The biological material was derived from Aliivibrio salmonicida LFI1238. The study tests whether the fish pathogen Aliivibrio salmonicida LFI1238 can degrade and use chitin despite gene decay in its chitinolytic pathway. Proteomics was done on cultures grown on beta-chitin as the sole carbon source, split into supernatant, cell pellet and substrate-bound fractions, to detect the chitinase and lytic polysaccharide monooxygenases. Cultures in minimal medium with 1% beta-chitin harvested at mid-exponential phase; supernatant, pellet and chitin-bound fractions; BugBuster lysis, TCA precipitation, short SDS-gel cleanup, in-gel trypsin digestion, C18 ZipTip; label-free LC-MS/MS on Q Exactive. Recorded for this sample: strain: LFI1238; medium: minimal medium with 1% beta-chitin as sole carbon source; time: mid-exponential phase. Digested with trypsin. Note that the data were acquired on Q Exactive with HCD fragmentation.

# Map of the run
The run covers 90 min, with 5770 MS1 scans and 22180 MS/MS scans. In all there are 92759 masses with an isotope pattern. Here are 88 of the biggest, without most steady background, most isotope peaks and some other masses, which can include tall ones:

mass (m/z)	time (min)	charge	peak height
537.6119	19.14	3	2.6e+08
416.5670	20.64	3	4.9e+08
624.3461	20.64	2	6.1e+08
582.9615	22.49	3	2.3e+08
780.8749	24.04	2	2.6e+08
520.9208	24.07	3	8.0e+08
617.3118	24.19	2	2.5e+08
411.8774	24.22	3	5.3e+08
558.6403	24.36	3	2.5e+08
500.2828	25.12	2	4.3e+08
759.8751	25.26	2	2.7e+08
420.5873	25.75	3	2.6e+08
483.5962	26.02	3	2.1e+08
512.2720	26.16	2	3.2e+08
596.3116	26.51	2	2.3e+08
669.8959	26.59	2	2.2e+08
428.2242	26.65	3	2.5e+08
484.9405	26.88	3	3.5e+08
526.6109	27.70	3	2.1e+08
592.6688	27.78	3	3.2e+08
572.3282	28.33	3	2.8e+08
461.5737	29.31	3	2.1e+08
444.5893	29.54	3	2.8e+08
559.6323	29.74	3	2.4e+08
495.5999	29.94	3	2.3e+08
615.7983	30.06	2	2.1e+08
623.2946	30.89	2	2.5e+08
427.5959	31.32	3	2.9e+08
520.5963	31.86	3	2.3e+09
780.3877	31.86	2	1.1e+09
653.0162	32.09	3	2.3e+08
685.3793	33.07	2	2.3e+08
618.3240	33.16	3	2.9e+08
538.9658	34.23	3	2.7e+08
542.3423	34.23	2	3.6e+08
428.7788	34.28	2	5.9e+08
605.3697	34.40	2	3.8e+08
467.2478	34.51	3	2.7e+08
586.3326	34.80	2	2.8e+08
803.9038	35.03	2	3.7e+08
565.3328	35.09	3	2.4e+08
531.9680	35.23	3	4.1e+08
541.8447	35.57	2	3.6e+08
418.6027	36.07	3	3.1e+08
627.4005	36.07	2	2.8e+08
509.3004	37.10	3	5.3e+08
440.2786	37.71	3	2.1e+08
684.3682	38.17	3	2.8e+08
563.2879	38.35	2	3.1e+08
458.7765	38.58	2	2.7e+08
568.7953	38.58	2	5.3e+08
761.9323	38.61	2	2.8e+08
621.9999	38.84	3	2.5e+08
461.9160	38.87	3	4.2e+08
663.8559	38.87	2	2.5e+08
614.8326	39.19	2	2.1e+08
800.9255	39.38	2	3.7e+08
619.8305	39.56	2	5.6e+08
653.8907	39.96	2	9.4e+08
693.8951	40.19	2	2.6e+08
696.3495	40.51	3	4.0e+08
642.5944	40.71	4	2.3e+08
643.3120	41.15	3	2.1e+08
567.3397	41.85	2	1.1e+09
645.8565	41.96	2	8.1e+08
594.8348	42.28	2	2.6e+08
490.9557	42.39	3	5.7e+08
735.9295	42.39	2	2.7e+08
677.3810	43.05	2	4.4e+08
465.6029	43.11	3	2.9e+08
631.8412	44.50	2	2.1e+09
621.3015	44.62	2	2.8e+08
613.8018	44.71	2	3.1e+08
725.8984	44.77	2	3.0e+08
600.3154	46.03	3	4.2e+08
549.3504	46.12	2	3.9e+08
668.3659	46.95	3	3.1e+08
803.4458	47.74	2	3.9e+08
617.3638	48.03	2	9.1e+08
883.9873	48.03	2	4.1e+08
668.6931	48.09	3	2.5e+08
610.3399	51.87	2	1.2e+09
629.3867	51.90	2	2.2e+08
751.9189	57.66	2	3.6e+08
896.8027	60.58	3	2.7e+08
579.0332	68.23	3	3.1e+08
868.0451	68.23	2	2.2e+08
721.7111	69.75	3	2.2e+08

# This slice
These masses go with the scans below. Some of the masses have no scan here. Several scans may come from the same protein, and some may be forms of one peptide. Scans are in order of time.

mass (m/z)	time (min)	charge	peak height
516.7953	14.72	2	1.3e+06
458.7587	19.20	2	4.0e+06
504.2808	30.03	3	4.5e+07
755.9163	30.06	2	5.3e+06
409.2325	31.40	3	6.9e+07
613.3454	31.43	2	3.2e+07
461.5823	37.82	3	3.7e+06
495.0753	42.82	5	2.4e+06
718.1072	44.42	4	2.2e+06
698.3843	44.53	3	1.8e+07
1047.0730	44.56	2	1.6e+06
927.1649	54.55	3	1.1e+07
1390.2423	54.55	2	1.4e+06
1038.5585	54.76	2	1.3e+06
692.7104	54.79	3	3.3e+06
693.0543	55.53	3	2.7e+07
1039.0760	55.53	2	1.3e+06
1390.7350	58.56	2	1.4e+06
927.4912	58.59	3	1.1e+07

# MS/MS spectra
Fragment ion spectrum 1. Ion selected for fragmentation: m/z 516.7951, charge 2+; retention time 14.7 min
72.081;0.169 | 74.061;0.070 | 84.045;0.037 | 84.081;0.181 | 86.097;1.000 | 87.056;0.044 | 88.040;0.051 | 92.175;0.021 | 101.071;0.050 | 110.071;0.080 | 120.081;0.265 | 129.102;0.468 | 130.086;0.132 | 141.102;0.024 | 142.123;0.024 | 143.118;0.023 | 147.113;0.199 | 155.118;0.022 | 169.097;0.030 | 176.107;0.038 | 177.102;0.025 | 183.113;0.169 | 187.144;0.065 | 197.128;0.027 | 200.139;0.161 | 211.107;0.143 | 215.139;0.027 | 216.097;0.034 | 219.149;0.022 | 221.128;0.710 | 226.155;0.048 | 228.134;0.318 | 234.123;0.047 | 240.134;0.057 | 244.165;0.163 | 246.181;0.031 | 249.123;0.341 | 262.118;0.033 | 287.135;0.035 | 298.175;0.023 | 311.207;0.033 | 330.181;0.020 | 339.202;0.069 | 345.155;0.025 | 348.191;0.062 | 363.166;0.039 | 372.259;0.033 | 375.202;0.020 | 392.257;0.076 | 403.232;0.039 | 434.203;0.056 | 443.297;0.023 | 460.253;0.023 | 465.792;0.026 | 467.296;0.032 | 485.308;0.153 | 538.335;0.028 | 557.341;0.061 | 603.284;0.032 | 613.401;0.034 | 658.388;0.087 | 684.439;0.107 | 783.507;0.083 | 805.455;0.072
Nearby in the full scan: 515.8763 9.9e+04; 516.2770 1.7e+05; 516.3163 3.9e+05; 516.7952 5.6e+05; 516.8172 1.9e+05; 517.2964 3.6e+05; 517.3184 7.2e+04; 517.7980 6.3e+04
Labelled peaks: 147.113 -> y(1) +K; 244.165 -> y(2) +P; 372.259 -> y(3) +K; 443.297 -> y(4) +A; 557.341 -> y(5) +N; 658.388 -> y(6) +T; 805.455 -> y(7) +F; 403.232 -> y(7)²⁺; 460.253 -> y(8)²⁺ +N; 228.134 -> b(2) +LN; 375.202 -> b(3) +F; 129.102 -> y(1)-H2O; 130.086 -> y(1)-NH3; 226.155 -> y(2)-H2O; 211.107 -> b(2)-NH3; 200.139 -> a(2); 216.097 -> int TN; 234.123 -> int NF-CO; 262.118 -> int NF; 287.135 -> int TNA; 345.155 -> int NFT-H2O; 363.166 -> int NFT; 434.203 -> int FTNA; 74.061 -> imm. T; 84.081 -> imm. K-NH3; 86.097 -> imm. L/I; 87.056 -> imm. N; 120.081 -> imm. F
Candidate peptides:
- LNFTNAKPK [0.99]
From: Aminotransferase (VSAL_II0078, B6EQ64)
Further peaks fit a co-eluting peptide: TFVAKPAAVK/2 at m/z 516.32, with 246.181 -> y(2); 249.123 -> b(2); 348.191 -> b(3); 485.308 -> y(5); 613.401 -> y(6); 684.439 -> y(7); 783.507 -> y(8)

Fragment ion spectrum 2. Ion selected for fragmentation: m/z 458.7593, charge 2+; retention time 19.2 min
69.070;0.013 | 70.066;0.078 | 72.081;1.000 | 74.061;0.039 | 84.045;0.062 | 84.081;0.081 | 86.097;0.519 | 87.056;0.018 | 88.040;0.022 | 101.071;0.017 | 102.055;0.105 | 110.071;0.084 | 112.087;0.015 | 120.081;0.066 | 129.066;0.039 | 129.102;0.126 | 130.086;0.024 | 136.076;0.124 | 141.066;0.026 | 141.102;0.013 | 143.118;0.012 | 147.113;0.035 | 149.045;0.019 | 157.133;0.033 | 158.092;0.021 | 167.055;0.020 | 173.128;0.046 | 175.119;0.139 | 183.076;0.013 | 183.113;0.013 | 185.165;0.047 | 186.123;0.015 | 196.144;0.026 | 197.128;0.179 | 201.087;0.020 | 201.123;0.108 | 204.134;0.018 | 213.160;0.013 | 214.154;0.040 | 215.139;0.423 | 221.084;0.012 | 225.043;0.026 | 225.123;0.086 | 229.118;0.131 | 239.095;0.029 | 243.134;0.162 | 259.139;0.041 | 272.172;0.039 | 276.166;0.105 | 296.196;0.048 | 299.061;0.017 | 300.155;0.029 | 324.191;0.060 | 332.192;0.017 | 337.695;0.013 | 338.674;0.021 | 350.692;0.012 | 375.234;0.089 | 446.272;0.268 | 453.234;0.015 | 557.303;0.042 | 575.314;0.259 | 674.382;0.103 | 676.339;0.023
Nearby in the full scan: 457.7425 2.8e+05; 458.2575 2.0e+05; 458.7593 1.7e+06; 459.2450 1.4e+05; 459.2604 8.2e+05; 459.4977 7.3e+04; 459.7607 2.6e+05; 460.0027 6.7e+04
Labelled peaks: 175.119 -> y(1) +R; 276.166 -> y(2) +T; 375.234 -> y(3) +V; 446.272 -> y(4) +A; 575.314 -> y(5) +E; 674.382 -> y(6) +V; 337.695 -> y(6)²⁺; 243.134 -> b(2) +EL; 158.092 -> y(1)-NH3; 259.139 -> y(2)-NH3; 557.303 -> y(5)-H2O; 225.123 -> b(2)-H2O; 324.191 -> b(3)-H2O; 453.234 -> b(4)-H2O; 102.055 -> a(1); 215.139 -> a(2); 173.128 -> int VT-CO; 183.076 -> int EA-H2O; 183.113 -> int VT-H2O; 185.165 -> int LV-CO; 201.087 -> int EA; 201.123 -> int VT; 213.160 -> int LV; 229.118 -> int VE; 300.155 -> int VEA; 72.081 -> imm. V; 74.061 -> imm. T; 84.045 -> imm. E-H2O; 86.097 -> imm. L/I; 112.087 -> imm. R-NH3
Candidate peptides:
- ELVEAVTR [0.99]
From: Aminotransferase (VSAL_II0078, B6EQ64)

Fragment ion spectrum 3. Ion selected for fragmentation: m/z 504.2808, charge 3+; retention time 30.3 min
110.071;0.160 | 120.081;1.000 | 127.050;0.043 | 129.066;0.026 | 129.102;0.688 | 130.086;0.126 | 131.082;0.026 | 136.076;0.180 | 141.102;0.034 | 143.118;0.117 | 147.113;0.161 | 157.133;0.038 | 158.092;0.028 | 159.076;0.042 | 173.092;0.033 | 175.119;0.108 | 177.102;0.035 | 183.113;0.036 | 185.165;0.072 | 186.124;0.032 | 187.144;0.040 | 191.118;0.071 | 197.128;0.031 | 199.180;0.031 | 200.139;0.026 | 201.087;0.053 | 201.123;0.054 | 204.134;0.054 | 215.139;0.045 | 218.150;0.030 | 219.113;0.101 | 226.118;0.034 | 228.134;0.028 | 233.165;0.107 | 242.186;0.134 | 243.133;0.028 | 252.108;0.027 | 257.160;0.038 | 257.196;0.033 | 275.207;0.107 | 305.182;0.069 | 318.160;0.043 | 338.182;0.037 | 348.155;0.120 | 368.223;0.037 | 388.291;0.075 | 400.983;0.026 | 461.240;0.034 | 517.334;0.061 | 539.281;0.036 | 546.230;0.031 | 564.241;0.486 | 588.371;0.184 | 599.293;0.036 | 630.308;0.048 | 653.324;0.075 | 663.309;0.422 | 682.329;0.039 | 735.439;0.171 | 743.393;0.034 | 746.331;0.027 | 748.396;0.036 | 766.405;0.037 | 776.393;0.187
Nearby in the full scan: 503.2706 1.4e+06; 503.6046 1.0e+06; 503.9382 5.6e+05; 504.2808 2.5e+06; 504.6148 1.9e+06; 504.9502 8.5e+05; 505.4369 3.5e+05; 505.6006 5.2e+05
Labelled peaks: 147.113 -> y(1) +K; 275.207 -> y(2) +K; 388.291 -> y(3) +L; 517.334 -> y(4) +E; 588.371 -> y(5) +A; 735.439 -> y(6) +F; 368.223 -> y(6)²⁺; 564.241 -> b(4); 663.309 -> b(5) +V; 776.393 -> b(6) +L; 129.102 -> y(1)-H2O; 130.086 -> y(1)-NH3; 257.196 -> y(2)-H2O; 546.230 -> b(4)-H2O; 748.396 -> a(6); 173.092 -> int AE-CO; 191.118 -> int FA-CO; 201.087 -> int AE; 215.139 -> int EL-CO; 219.113 -> int FA; 242.186 -> int LK; 243.133 -> int EL; 348.155 -> int FAE; 461.240 -> int LFAE; 120.081 -> imm. F; 136.076 -> imm. Y
Candidate peptides:
- ERYDVLFAELKK [0.99]
From: Aminotransferase (VSAL_II0078, B6EQ64)

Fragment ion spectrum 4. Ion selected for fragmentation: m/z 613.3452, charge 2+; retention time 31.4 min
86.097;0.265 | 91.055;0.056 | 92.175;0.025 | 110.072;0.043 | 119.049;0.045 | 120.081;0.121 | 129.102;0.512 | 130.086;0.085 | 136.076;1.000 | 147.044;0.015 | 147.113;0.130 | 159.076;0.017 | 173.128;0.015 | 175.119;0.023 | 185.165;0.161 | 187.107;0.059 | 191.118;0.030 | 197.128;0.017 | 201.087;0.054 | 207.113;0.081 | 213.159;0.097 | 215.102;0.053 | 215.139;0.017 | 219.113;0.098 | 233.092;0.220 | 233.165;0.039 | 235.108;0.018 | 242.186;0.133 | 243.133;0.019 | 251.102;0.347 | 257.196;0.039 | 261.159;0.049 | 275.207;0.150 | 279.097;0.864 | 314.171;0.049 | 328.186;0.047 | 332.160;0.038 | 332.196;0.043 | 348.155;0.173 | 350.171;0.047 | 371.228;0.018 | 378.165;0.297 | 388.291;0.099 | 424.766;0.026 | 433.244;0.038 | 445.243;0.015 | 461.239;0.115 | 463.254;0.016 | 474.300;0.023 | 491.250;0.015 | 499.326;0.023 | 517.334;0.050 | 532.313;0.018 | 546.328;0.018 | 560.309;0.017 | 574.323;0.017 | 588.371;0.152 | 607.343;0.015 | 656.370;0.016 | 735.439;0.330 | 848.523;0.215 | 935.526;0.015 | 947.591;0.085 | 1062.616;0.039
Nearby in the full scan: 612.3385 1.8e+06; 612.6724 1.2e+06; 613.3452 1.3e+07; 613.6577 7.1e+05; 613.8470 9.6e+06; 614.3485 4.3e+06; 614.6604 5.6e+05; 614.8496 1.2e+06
Against scan 3, this peptide measures about 285.14 Da lighter. Recurring here: scan 3's y(1), y(2), y(3), y(4), y(5) and y(6). Moved by the same mass: that scan's b(4) to 279.097 (b(2) here), b(5) to 378.165 (b(3) here), b(6) to 491.250 (b(4) here).
Labelled peaks: 147.113 -> y(1) +K; 275.207 -> y(2) +K; 388.291 -> y(3) +L; 517.334 -> y(4) +E; 588.371 -> y(5) +A; 735.439 -> y(6) +F; 848.523 -> y(7) +L; 424.766 -> y(7)²⁺; 947.591 -> y(8) +V; 474.300 -> y(8)²⁺; 1062.616 -> y(9) +D; 279.097 -> b(2) +YD; 378.165 -> b(3) +V; 491.250 -> b(4) +L; 129.102 -> y(1)-H2O; 130.086 -> y(1)-NH3; 257.196 -> y(2)-H2O; 499.326 -> y(4)-H2O; 251.102 -> a(2); 350.171 -> a(3); 463.254 -> a(4); 185.165 -> int VL-CO; 187.107 -> int DV-CO; 191.118 -> int FA-CO; 201.087 -> int AE; 213.159 -> int VL; 215.102 -> int DV; 215.139 -> int EL-CO; 219.113 -> int FA; 233.165 -> int LF-CO; 242.186 -> int LK; 243.133 -> int EL; 261.159 -> int LF; 314.171 -> int AEL; 328.186 -> int DVL; 332.196 -> int LFA; 348.155 -> int FAE; 371.228 -> int ELK; 461.239 -> int LFAE; 86.097 -> imm. L/I; 120.081 -> imm. F; 136.076 -> imm. Y
Candidate peptides:
- YDVLFAELKK [0.99]
From: Aminotransferase (VSAL_II0078, B6EQ64)

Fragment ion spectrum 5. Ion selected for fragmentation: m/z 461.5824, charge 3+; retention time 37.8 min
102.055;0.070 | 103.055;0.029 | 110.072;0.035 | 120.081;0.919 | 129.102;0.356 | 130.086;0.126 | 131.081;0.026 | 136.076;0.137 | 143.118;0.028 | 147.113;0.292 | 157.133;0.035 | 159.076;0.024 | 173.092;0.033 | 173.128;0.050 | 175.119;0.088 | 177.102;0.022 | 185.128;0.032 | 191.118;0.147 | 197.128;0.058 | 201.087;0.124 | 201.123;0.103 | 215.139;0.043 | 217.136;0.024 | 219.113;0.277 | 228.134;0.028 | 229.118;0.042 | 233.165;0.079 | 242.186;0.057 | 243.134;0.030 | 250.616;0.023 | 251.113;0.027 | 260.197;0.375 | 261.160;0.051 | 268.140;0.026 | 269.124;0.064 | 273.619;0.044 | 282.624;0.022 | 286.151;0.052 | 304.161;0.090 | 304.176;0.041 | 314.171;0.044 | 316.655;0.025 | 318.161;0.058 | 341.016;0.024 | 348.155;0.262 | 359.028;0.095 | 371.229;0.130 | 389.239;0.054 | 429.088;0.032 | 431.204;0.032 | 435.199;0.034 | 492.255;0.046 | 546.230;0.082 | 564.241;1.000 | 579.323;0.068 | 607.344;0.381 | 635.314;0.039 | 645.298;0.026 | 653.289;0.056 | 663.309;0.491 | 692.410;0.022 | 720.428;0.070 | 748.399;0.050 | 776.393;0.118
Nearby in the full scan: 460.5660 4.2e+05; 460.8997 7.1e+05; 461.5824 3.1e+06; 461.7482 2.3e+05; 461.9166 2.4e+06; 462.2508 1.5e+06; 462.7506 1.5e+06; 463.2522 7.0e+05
Relative to scan 3, the neutral mass is about 128.10 Da lighter. The peaks in common include scan 3's b(4), b(5), b(6) and y(1). Moved by the same mass, divided by the ion's charge: scan 3's y(3) to 260.197 (y(2) here), y(4) to 389.239 (y(3) here), y(6) to 607.344 (y(5) here), y(6)²⁺ to 304.176 (y(5)²⁺ here).
Labelled peaks: 147.113 -> y(1) +K; 260.197 -> y(2) +L; 389.239 -> y(3) +E; 607.344 -> y(5) +FA; 304.176 -> y(5)²⁺; 720.428 -> y(6) +L; 286.151 -> b(2) +ER; 564.241 -> b(4) +YD; 282.624 -> b(4)²⁺; 663.309 -> b(5) +V; 776.393 -> b(6) +L; 129.102 -> y(1)-H2O; 130.086 -> y(1)-NH3; 242.186 -> y(2)-H2O; 371.229 -> y(3)-H2O; 268.140 -> b(2)-H2O; 269.124 -> b(2)-NH3; 431.204 -> b(3)-H2O; 546.230 -> b(4)-H2O; 273.619 -> b(4)-H2O²⁺; 645.298 -> b(5)-H2O; 102.055 -> a(1); 635.314 -> a(5); 748.399 -> a(6); 173.092 -> int AE-CO; 191.118 -> int FA-CO; 201.087 -> int AE; 215.139 -> int EL-CO; 219.113 -> int FA; 233.165 -> int LF-CO; 243.134 -> int EL; 261.160 -> int LF; 314.171 -> int AEL; 348.155 -> int FAE; 435.199 -> int RYD; 120.081 -> imm. F; 136.076 -> imm. Y
Candidate peptides:
- ERYDVLFAELK [0.99]
From: Aminotransferase (VSAL_II0078, B6EQ64)

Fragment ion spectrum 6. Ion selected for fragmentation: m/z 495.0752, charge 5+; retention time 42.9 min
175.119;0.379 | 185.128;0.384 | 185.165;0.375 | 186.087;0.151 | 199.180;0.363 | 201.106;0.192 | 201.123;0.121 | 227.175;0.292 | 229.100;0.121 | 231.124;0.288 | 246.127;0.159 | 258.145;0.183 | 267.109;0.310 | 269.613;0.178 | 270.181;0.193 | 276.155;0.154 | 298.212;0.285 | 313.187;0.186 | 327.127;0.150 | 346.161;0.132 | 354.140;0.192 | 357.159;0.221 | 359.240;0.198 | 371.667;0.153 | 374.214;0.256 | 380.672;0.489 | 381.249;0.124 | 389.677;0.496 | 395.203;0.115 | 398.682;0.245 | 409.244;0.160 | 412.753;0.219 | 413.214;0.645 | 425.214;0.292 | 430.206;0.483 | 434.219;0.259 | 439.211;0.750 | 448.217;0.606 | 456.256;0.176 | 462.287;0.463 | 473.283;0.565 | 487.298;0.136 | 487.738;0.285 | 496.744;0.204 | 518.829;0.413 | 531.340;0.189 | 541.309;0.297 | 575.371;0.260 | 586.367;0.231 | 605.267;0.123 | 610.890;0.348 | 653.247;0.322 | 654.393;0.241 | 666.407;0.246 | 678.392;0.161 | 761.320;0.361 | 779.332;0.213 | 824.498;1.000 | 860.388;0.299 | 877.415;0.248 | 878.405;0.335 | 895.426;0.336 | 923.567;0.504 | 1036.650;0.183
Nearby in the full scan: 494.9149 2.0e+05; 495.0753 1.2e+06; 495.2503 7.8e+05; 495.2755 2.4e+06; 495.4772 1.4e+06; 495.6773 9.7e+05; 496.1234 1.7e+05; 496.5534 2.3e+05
Labelled peaks: 276.155 -> y(2) +EK; 413.214 -> y(3) +H; 541.309 -> y(4) +K; 654.393 -> y(5) +L; 824.498 -> y(7) +GL; 412.753 -> y(7)²⁺; 923.567 -> y(8) +V; 462.287 -> y(8)²⁺; 1036.650 -> y(9) +L; 518.829 -> y(9)²⁺; 575.371 -> y(10)²⁺ +L; 610.890 -> y(11)²⁺ +A; 186.087 -> b(2) +QG; 398.682 -> b(8)²⁺; 895.426 -> b(9) +V; 448.217 -> b(9)²⁺; 496.744 -> b(10)²⁺ +P; 258.145 -> y(2)-H2O; 395.203 -> y(3)-H2O; 666.407 -> y(12)-NH3²⁺; 354.140 -> b(4)-H2O; 605.267 -> b(6)-NH3; 346.161 -> b(7)-H2O²⁺; 779.332 -> b(8)-NH3; 389.677 -> b(8)-H2O²⁺; 877.415 -> b(9)-H2O; 878.405 -> b(9)-NH3; 439.211 -> b(9)-H2O²⁺; 487.738 -> b(10)-H2O²⁺; 185.128 -> int AL; 199.180 -> int LL-CO; 201.106 -> int PM-CO; 227.175 -> int LL; 229.100 -> int PM; 267.109 -> int HE; 270.181 -> int LVG; 298.212 -> int ALL; 313.187 -> int QAL; 357.159 -> int PMQ; 425.214 -> int LHSS
Candidate peptides:
- QGADLHSSVPMQALLVGLLKHEK [0.99]
From: Aminotransferase (VSAL_II0078, B6EQ64)

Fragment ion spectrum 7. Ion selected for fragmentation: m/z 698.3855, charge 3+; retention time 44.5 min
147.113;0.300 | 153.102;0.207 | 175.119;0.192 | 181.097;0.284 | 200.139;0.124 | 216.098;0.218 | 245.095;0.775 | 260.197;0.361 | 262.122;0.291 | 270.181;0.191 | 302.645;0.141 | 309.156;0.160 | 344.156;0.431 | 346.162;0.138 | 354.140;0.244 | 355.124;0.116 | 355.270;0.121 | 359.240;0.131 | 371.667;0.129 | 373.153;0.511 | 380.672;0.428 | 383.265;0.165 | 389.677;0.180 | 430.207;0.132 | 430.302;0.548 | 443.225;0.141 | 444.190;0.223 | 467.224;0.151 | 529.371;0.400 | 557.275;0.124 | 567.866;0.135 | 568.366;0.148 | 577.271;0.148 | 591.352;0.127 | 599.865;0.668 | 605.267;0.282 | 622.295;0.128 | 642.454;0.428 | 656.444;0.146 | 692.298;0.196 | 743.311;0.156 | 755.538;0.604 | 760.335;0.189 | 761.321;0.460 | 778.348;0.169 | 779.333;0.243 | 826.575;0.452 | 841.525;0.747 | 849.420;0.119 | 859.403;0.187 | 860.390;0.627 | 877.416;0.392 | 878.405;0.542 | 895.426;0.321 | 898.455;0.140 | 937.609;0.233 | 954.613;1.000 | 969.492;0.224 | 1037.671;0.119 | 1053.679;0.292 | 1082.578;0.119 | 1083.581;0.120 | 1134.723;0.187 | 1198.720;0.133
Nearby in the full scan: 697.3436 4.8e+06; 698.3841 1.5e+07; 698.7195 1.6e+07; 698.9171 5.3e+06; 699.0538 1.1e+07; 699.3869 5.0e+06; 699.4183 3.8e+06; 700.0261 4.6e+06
Labelled peaks: 147.113 -> y(1) +K; 260.197 -> y(2) +L; 430.302 -> y(4) +GL; 529.371 -> y(5) +V; 642.454 -> y(6) +L; 755.538 -> y(7) +L; 826.575 -> y(8) +A; 1198.720 -> y(11) +PM(+15.99)Q; 599.865 -> y(11)²⁺; 622.295 -> b(6); 895.426 -> b(9) +SSV; 355.270 -> y(3)-H2O; 937.609 -> y(9)-NH3; 1037.671 -> y(10)-CH4SO; 1134.723 -> y(11)-CH4SO; 567.866 -> y(11)-CH4SO²⁺; 591.352 -> y(11)-NH3²⁺; 354.140 -> b(4)-H2O; 355.124 -> b(4)-NH3; 467.224 -> b(5)-H2O; 605.267 -> b(6)-NH3; 302.645 -> b(6)-H2O²⁺; 692.298 -> b(7)-NH3; 346.162 -> b(7)-H2O²⁺; 778.348 -> b(8)-H2O; 779.333 -> b(8)-NH3; 389.677 -> b(8)-H2O²⁺; 877.416 -> b(9)-H2O; 878.405 -> b(9)-NH3; 245.095 -> int PM(+15.99); 270.181 -> int LVG; 373.153 -> int PM(+15.99)Q; 383.265 -> int LLVG; 444.190 -> int PM(+15.99)QA; 557.275 -> int PM(+15.99)QAL; 568.366 -> y(11)-CH4SO²⁺ iso1
Candidate peptides:
- QGADLHSSVPM(+15.99)QALLVGLLK [0.90]
From: Aminotransferase (VSAL_II0078, B6EQ64)

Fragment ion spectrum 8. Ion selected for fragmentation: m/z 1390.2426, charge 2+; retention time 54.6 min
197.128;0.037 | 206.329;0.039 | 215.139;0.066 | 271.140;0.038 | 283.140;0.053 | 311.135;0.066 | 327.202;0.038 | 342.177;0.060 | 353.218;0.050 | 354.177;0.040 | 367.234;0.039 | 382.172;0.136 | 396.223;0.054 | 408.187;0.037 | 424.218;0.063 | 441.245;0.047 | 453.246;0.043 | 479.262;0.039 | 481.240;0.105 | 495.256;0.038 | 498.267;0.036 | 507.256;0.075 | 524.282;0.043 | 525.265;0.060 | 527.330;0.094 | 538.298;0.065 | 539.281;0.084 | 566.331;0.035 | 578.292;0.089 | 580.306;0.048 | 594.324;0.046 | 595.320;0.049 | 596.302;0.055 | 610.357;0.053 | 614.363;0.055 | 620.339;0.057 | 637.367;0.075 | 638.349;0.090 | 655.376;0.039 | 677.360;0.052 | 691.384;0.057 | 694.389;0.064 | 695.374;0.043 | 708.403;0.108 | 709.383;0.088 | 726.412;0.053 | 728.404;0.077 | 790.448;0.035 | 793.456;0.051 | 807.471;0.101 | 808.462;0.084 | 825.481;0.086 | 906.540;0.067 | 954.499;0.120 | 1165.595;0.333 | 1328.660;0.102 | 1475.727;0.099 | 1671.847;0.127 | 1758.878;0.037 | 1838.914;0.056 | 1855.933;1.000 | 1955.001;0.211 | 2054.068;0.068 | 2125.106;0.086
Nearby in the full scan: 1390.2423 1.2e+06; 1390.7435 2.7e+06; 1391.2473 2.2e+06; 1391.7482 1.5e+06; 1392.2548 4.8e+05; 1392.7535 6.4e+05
Labelled peaks: 527.330 -> y(5); 614.363 -> y(6) +S; 728.404 -> y(7) +N; 954.499 -> y(9) +PE; 1165.595 -> y(11) +PN; 1328.660 -> y(12) +Y; 1475.727 -> y(13) +F; 1671.847 -> y(15) +PV; 1758.878 -> y(16) +S; 1855.933 -> y(17) +P; 1955.001 -> y(18) +V; 2054.068 -> y(19) +V; 2125.106 -> y(20) +A; 215.139 -> b(2) +TL; 655.376 -> b(7); 726.412 -> b(8) +A; 825.481 -> b(9) +V; 1838.914 -> y(17)-NH3; 197.128 -> b(2)-H2O; 367.234 -> b(4)-H2O; 538.298 -> b(6)-H2O; 539.281 -> b(6)-NH3; 637.367 -> b(7)-H2O; 638.349 -> b(7)-NH3; 708.403 -> b(8)-H2O; 709.383 -> b(8)-NH3; 807.471 -> b(9)-H2O; 808.462 -> b(9)-NH3; 906.540 -> b(10)-H2O; 271.140 -> int NGV; 327.202 -> int GVAV; 342.177 -> int IGNG; 353.218 -> int PAAL; 507.256 -> int PVFY
Candidate peptides:
- TLIGNGVAVVPSPVFYPNPENSPAALR [0.99]
From: Aminotransferase (VSAL_II0078, B6EQ64)

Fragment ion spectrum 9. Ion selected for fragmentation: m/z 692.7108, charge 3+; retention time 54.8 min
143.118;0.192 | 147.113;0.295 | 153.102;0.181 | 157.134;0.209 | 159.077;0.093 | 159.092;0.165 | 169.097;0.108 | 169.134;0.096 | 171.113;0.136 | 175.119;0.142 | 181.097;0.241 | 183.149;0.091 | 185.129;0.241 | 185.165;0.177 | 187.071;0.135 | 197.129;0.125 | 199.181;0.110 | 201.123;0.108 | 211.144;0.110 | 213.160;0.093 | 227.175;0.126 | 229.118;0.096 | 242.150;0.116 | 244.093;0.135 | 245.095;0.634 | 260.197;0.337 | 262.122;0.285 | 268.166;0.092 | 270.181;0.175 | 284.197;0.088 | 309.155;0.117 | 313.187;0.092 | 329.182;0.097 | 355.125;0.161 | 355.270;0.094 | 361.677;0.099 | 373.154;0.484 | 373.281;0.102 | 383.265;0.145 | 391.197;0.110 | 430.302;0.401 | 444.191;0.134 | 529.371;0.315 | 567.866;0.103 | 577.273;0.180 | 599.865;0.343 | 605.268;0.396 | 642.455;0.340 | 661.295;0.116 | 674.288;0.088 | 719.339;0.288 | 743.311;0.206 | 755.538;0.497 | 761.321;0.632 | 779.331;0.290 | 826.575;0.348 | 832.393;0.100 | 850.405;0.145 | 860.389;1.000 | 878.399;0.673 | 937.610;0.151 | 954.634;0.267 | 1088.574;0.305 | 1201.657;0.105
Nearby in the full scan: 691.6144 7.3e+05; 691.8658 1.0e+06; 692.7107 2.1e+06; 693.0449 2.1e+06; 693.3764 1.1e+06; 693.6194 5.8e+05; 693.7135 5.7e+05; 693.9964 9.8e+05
Compared with scan 7, this peptide measures about 17.02 Da lighter. Shared peaks include that scan's y(1), y(2), y(4), y(5), y(6), y(7), y(8) and y(11)²⁺. Shifted by that mass: scan 7's b(6) to 605.268, b(9) to 878.399.
Labelled peaks: 147.113 -> y(1) +K; 260.197 -> y(2) +L; 373.281 -> y(3) +L; 430.302 -> y(4) +G; 529.371 -> y(5) +V; 642.455 -> y(6) +L; 755.538 -> y(7) +L; 826.575 -> y(8) +A; 954.634 -> y(9) +Q; 599.865 -> y(11)²⁺ +PM(+15.99); 355.125 -> b(4); 605.268 -> b(6) +LH; 779.331 -> b(8) +SS; 878.399 -> b(9) +V; 661.295 -> b(13)²⁺; 355.270 -> y(3)-H2O; 937.610 -> y(9)-NH3; 567.866 -> y(11)-CH4SO²⁺; 674.288 -> b(7)-H2O; 761.321 -> b(8)-H2O; 860.389 -> b(9)-H2O; 577.273 -> a(6); 850.405 -> a(9); 143.118 -> int GL-CO; 157.134 -> int AL-CO; 159.077 -> int AD-CO; 169.134 -> int VP-CO; 171.113 -> int GL; 185.129 -> int AL; 185.165 -> int LV-CO; 187.071 -> int AD; 197.129 -> int VP; 199.181 -> int LL-CO; 201.123 -> int DL-CO; 213.160 -> int LV; 227.175 -> int LL; 229.118 -> int DL; 244.093 -> int GAD; 245.095 -> int PM(+15.99); 270.181 -> int LVG; 284.197 -> int GLL; 313.187 -> int QAL; 373.154 -> int PM(+15.99)Q; 383.265 -> int LLVG; 444.191 -> int PM(+15.99)QA
Candidate peptides:
- (-17.03)-QGADLHSSVPM(+15.99)QALLVGLLK [0.99]
From: Aminotransferase (VSAL_II0078, B6EQ64)

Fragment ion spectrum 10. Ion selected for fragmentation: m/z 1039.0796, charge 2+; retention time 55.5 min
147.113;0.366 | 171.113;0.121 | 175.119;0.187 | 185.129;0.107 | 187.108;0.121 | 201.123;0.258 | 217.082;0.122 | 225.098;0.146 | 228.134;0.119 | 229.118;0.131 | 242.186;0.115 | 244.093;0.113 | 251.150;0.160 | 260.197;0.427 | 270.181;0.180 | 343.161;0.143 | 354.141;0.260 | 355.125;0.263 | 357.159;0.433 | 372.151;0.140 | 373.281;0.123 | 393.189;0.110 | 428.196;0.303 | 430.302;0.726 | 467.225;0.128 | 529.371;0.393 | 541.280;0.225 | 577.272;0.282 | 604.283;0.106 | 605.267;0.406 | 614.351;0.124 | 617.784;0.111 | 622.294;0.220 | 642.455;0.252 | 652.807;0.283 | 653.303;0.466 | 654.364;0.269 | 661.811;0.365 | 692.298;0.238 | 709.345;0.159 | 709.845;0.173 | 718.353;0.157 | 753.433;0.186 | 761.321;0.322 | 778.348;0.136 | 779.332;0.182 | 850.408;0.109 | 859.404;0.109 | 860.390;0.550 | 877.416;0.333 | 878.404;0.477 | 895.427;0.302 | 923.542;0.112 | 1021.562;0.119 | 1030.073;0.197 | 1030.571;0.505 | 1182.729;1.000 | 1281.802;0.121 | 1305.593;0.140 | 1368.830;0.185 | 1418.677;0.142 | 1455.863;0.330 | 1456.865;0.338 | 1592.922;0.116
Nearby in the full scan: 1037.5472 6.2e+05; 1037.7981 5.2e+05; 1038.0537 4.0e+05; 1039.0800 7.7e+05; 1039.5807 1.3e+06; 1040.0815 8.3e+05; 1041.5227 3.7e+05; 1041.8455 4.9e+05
Relative to scan 7, this peptide measures about 15.99 Da lighter. The peaks in common include scan 7's b(6), b(9), y(1), y(2), y(4), y(5) and y(6). Shifted by that mass: scan 7's y(11) to 1182.729.
Labelled peaks: 147.113 -> y(1) +K; 260.197 -> y(2) +L; 373.281 -> y(3) +L; 430.302 -> y(4) +G; 529.371 -> y(5) +V; 642.455 -> y(6) +L; 1182.729 -> y(11); 1281.802 -> y(12) +V; 1368.830 -> y(13) +S; 1455.863 -> y(14) +S; 1592.922 -> y(15) +H; 372.151 -> b(4); 622.294 -> b(6) +LH; 895.427 -> b(9) +SSV; 661.811 -> b(13)²⁺; 718.353 -> b(14)²⁺ +L; 242.186 -> y(2)-H2O; 354.141 -> b(4)-H2O; 355.125 -> b(4)-NH3; 467.225 -> b(5)-H2O; 604.283 -> b(6)-H2O; 605.267 -> b(6)-NH3; 692.298 -> b(7)-NH3; 778.348 -> b(8)-H2O; 779.332 -> b(8)-NH3; 877.416 -> b(9)-H2O; 878.404 -> b(9)-NH3; 617.784 -> b(12)-NH3²⁺; 1305.593 -> b(13)-NH3; 652.807 -> b(13)-H2O²⁺; 653.303 -> b(13)-NH3²⁺; 1418.677 -> b(14)-NH3; 709.345 -> b(14)-H2O²⁺; 709.845 -> b(14)-NH3²⁺; 1030.073 -> prec-H2O²⁺; 1030.571 -> prec-NH3²⁺; 171.113 -> int GL; 185.129 -> int AL; 187.108 -> int SV; 201.123 -> int DL-CO; 225.098 -> int HS; 229.118 -> int DL; 244.093 -> int GAD; 251.150 -> int LH; 270.181 -> int LVG; 357.159 -> int PMQ; 428.196 -> int PMQA; 541.280 -> int PMQAL; 654.364 -> int PMQALL; 1456.865 -> y(14) iso1
Candidate peptides:
- QGADLHSSVPMQALLVGLLK [0.99]
From: Aminotransferase (VSAL_II0078, B6EQ64)

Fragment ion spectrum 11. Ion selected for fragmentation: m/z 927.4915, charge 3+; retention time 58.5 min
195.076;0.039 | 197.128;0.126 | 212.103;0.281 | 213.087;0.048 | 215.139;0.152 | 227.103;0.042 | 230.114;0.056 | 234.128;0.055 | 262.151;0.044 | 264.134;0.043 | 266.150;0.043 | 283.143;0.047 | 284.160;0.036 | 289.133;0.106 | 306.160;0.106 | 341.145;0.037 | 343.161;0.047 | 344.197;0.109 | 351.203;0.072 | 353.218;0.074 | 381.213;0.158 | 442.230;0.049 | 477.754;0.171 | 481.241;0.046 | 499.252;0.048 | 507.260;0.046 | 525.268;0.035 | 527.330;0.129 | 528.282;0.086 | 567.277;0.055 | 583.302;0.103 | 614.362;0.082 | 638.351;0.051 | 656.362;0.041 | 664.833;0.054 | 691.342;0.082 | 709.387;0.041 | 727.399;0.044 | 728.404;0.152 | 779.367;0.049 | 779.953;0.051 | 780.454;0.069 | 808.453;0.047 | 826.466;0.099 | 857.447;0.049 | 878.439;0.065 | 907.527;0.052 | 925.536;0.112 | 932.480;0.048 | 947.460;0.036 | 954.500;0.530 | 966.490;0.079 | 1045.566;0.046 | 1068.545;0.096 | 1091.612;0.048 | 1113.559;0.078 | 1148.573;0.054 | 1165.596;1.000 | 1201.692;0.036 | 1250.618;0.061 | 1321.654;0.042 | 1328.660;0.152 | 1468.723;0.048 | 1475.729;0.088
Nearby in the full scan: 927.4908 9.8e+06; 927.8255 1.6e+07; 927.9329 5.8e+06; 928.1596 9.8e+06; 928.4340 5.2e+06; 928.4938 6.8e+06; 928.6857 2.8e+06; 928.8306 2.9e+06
Against scan 8, the neutral mass is about 0.98 Da heavier. The peaks in common include that scan's b(2), y(5), y(6), y(7), y(9), y(11), y(12) and y(13). Shifted by that mass: scan 8's b(7) to 656.362, b(8) to 727.399, b(9) to 826.466.
Labelled peaks: 527.330 -> y(5); 614.362 -> y(6) +S; 728.404 -> y(7) +N; 857.447 -> y(8) +E; 954.500 -> y(9) +P; 477.754 -> y(9)²⁺; 1068.545 -> y(10) +N; 1165.596 -> y(11) +P; 583.302 -> y(11)²⁺; 1328.660 -> y(12) +Y; 664.833 -> y(12)²⁺; 1475.729 -> y(13) +F; 215.139 -> b(2) +TL; 656.362 -> b(7); 727.399 -> b(8) +A; 826.466 -> b(9) +V; 925.536 -> b(10) +V; 1148.573 -> y(11)-NH3; 197.128 -> b(2)-H2O; 638.351 -> b(7)-H2O; 709.387 -> b(8)-H2O; 808.453 -> b(9)-H2O; 907.527 -> b(10)-H2O; 1091.612 -> b(12)-H2O; 212.103 -> int PN; 227.103 -> int PE; 266.150 -> int VPS-H2O; 284.160 -> int VPS; 341.145 -> int NPE; 343.161 -> int IGN(+0.98)G; 344.197 -> int PVF; 353.218 -> int PAAL; 381.213 -> int VPSP; 507.260 -> int PVFY; 528.282 -> int PSPVF; 691.342 -> int PSPVFY
Candidate peptides:
- TLIGN(+0.98)GVAVVPSPVFYPNPENSPAALR [0.90]
From: Aminotransferase (VSAL_II0078, B6EQ64)

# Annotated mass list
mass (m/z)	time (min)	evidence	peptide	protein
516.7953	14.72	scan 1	LNFTNAKPK	Aminotransferase (B6EQ64)
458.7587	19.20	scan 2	ELVEAVTR	Aminotransferase (B6EQ64)
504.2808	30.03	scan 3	ERYDVLFAELKK	Aminotransferase (B6EQ64)
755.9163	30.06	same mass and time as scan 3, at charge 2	ERYDVLFAELKK	Aminotransferase (B6EQ64)
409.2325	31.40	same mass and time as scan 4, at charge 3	YDVLFAELKK	Aminotransferase (B6EQ64)
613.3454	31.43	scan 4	YDVLFAELKK	Aminotransferase (B6EQ64)
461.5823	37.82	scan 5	ERYDVLFAELK	Aminotransferase (B6EQ64)
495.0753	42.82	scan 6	QGADLHSSVPMQALLVGLLKHEK	Aminotransferase (B6EQ64)
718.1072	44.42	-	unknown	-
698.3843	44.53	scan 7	QGADLHSSVPM(+15.99)QALLVGLLK	Aminotransferase (B6EQ64)
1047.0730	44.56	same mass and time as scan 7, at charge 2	QGADLHSSVPM(+15.99)QALLVGLLK	Aminotransferase (B6EQ64)
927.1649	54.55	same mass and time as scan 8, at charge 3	TLIGNGVAVVPSPVFYPNPENSPAALR	Aminotransferase (B6EQ64)
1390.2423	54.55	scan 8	TLIGNGVAVVPSPVFYPNPENSPAALR	Aminotransferase (B6EQ64)
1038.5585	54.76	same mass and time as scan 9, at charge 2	(-17.03)-QGADLHSSVPM(+15.99)QALLVGLLK	Aminotransferase (B6EQ64)
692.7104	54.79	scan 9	(-17.03)-QGADLHSSVPM(+15.99)QALLVGLLK	Aminotransferase (B6EQ64)
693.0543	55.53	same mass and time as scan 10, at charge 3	QGADLHSSVPMQALLVGLLK	Aminotransferase (B6EQ64)
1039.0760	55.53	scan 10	QGADLHSSVPMQALLVGLLK	Aminotransferase (B6EQ64)
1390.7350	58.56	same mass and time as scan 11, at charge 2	TLIGN(+0.98)GVAVVPSPVFYPNPENSPAALR	Aminotransferase (B6EQ64)
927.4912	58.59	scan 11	TLIGN(+0.98)GVAVVPSPVFYPNPENSPAALR	Aminotransferase (B6EQ64)

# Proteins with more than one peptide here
- Scans 1, 2, 3, 4, 5, 6, 7, 8, 9, 10 and 11: 8 peptides of Aminotransferase (VSAL_II0078, B6EQ64). These scans cover residues 252-274, 288-299 and 331-374 of its 384 residues.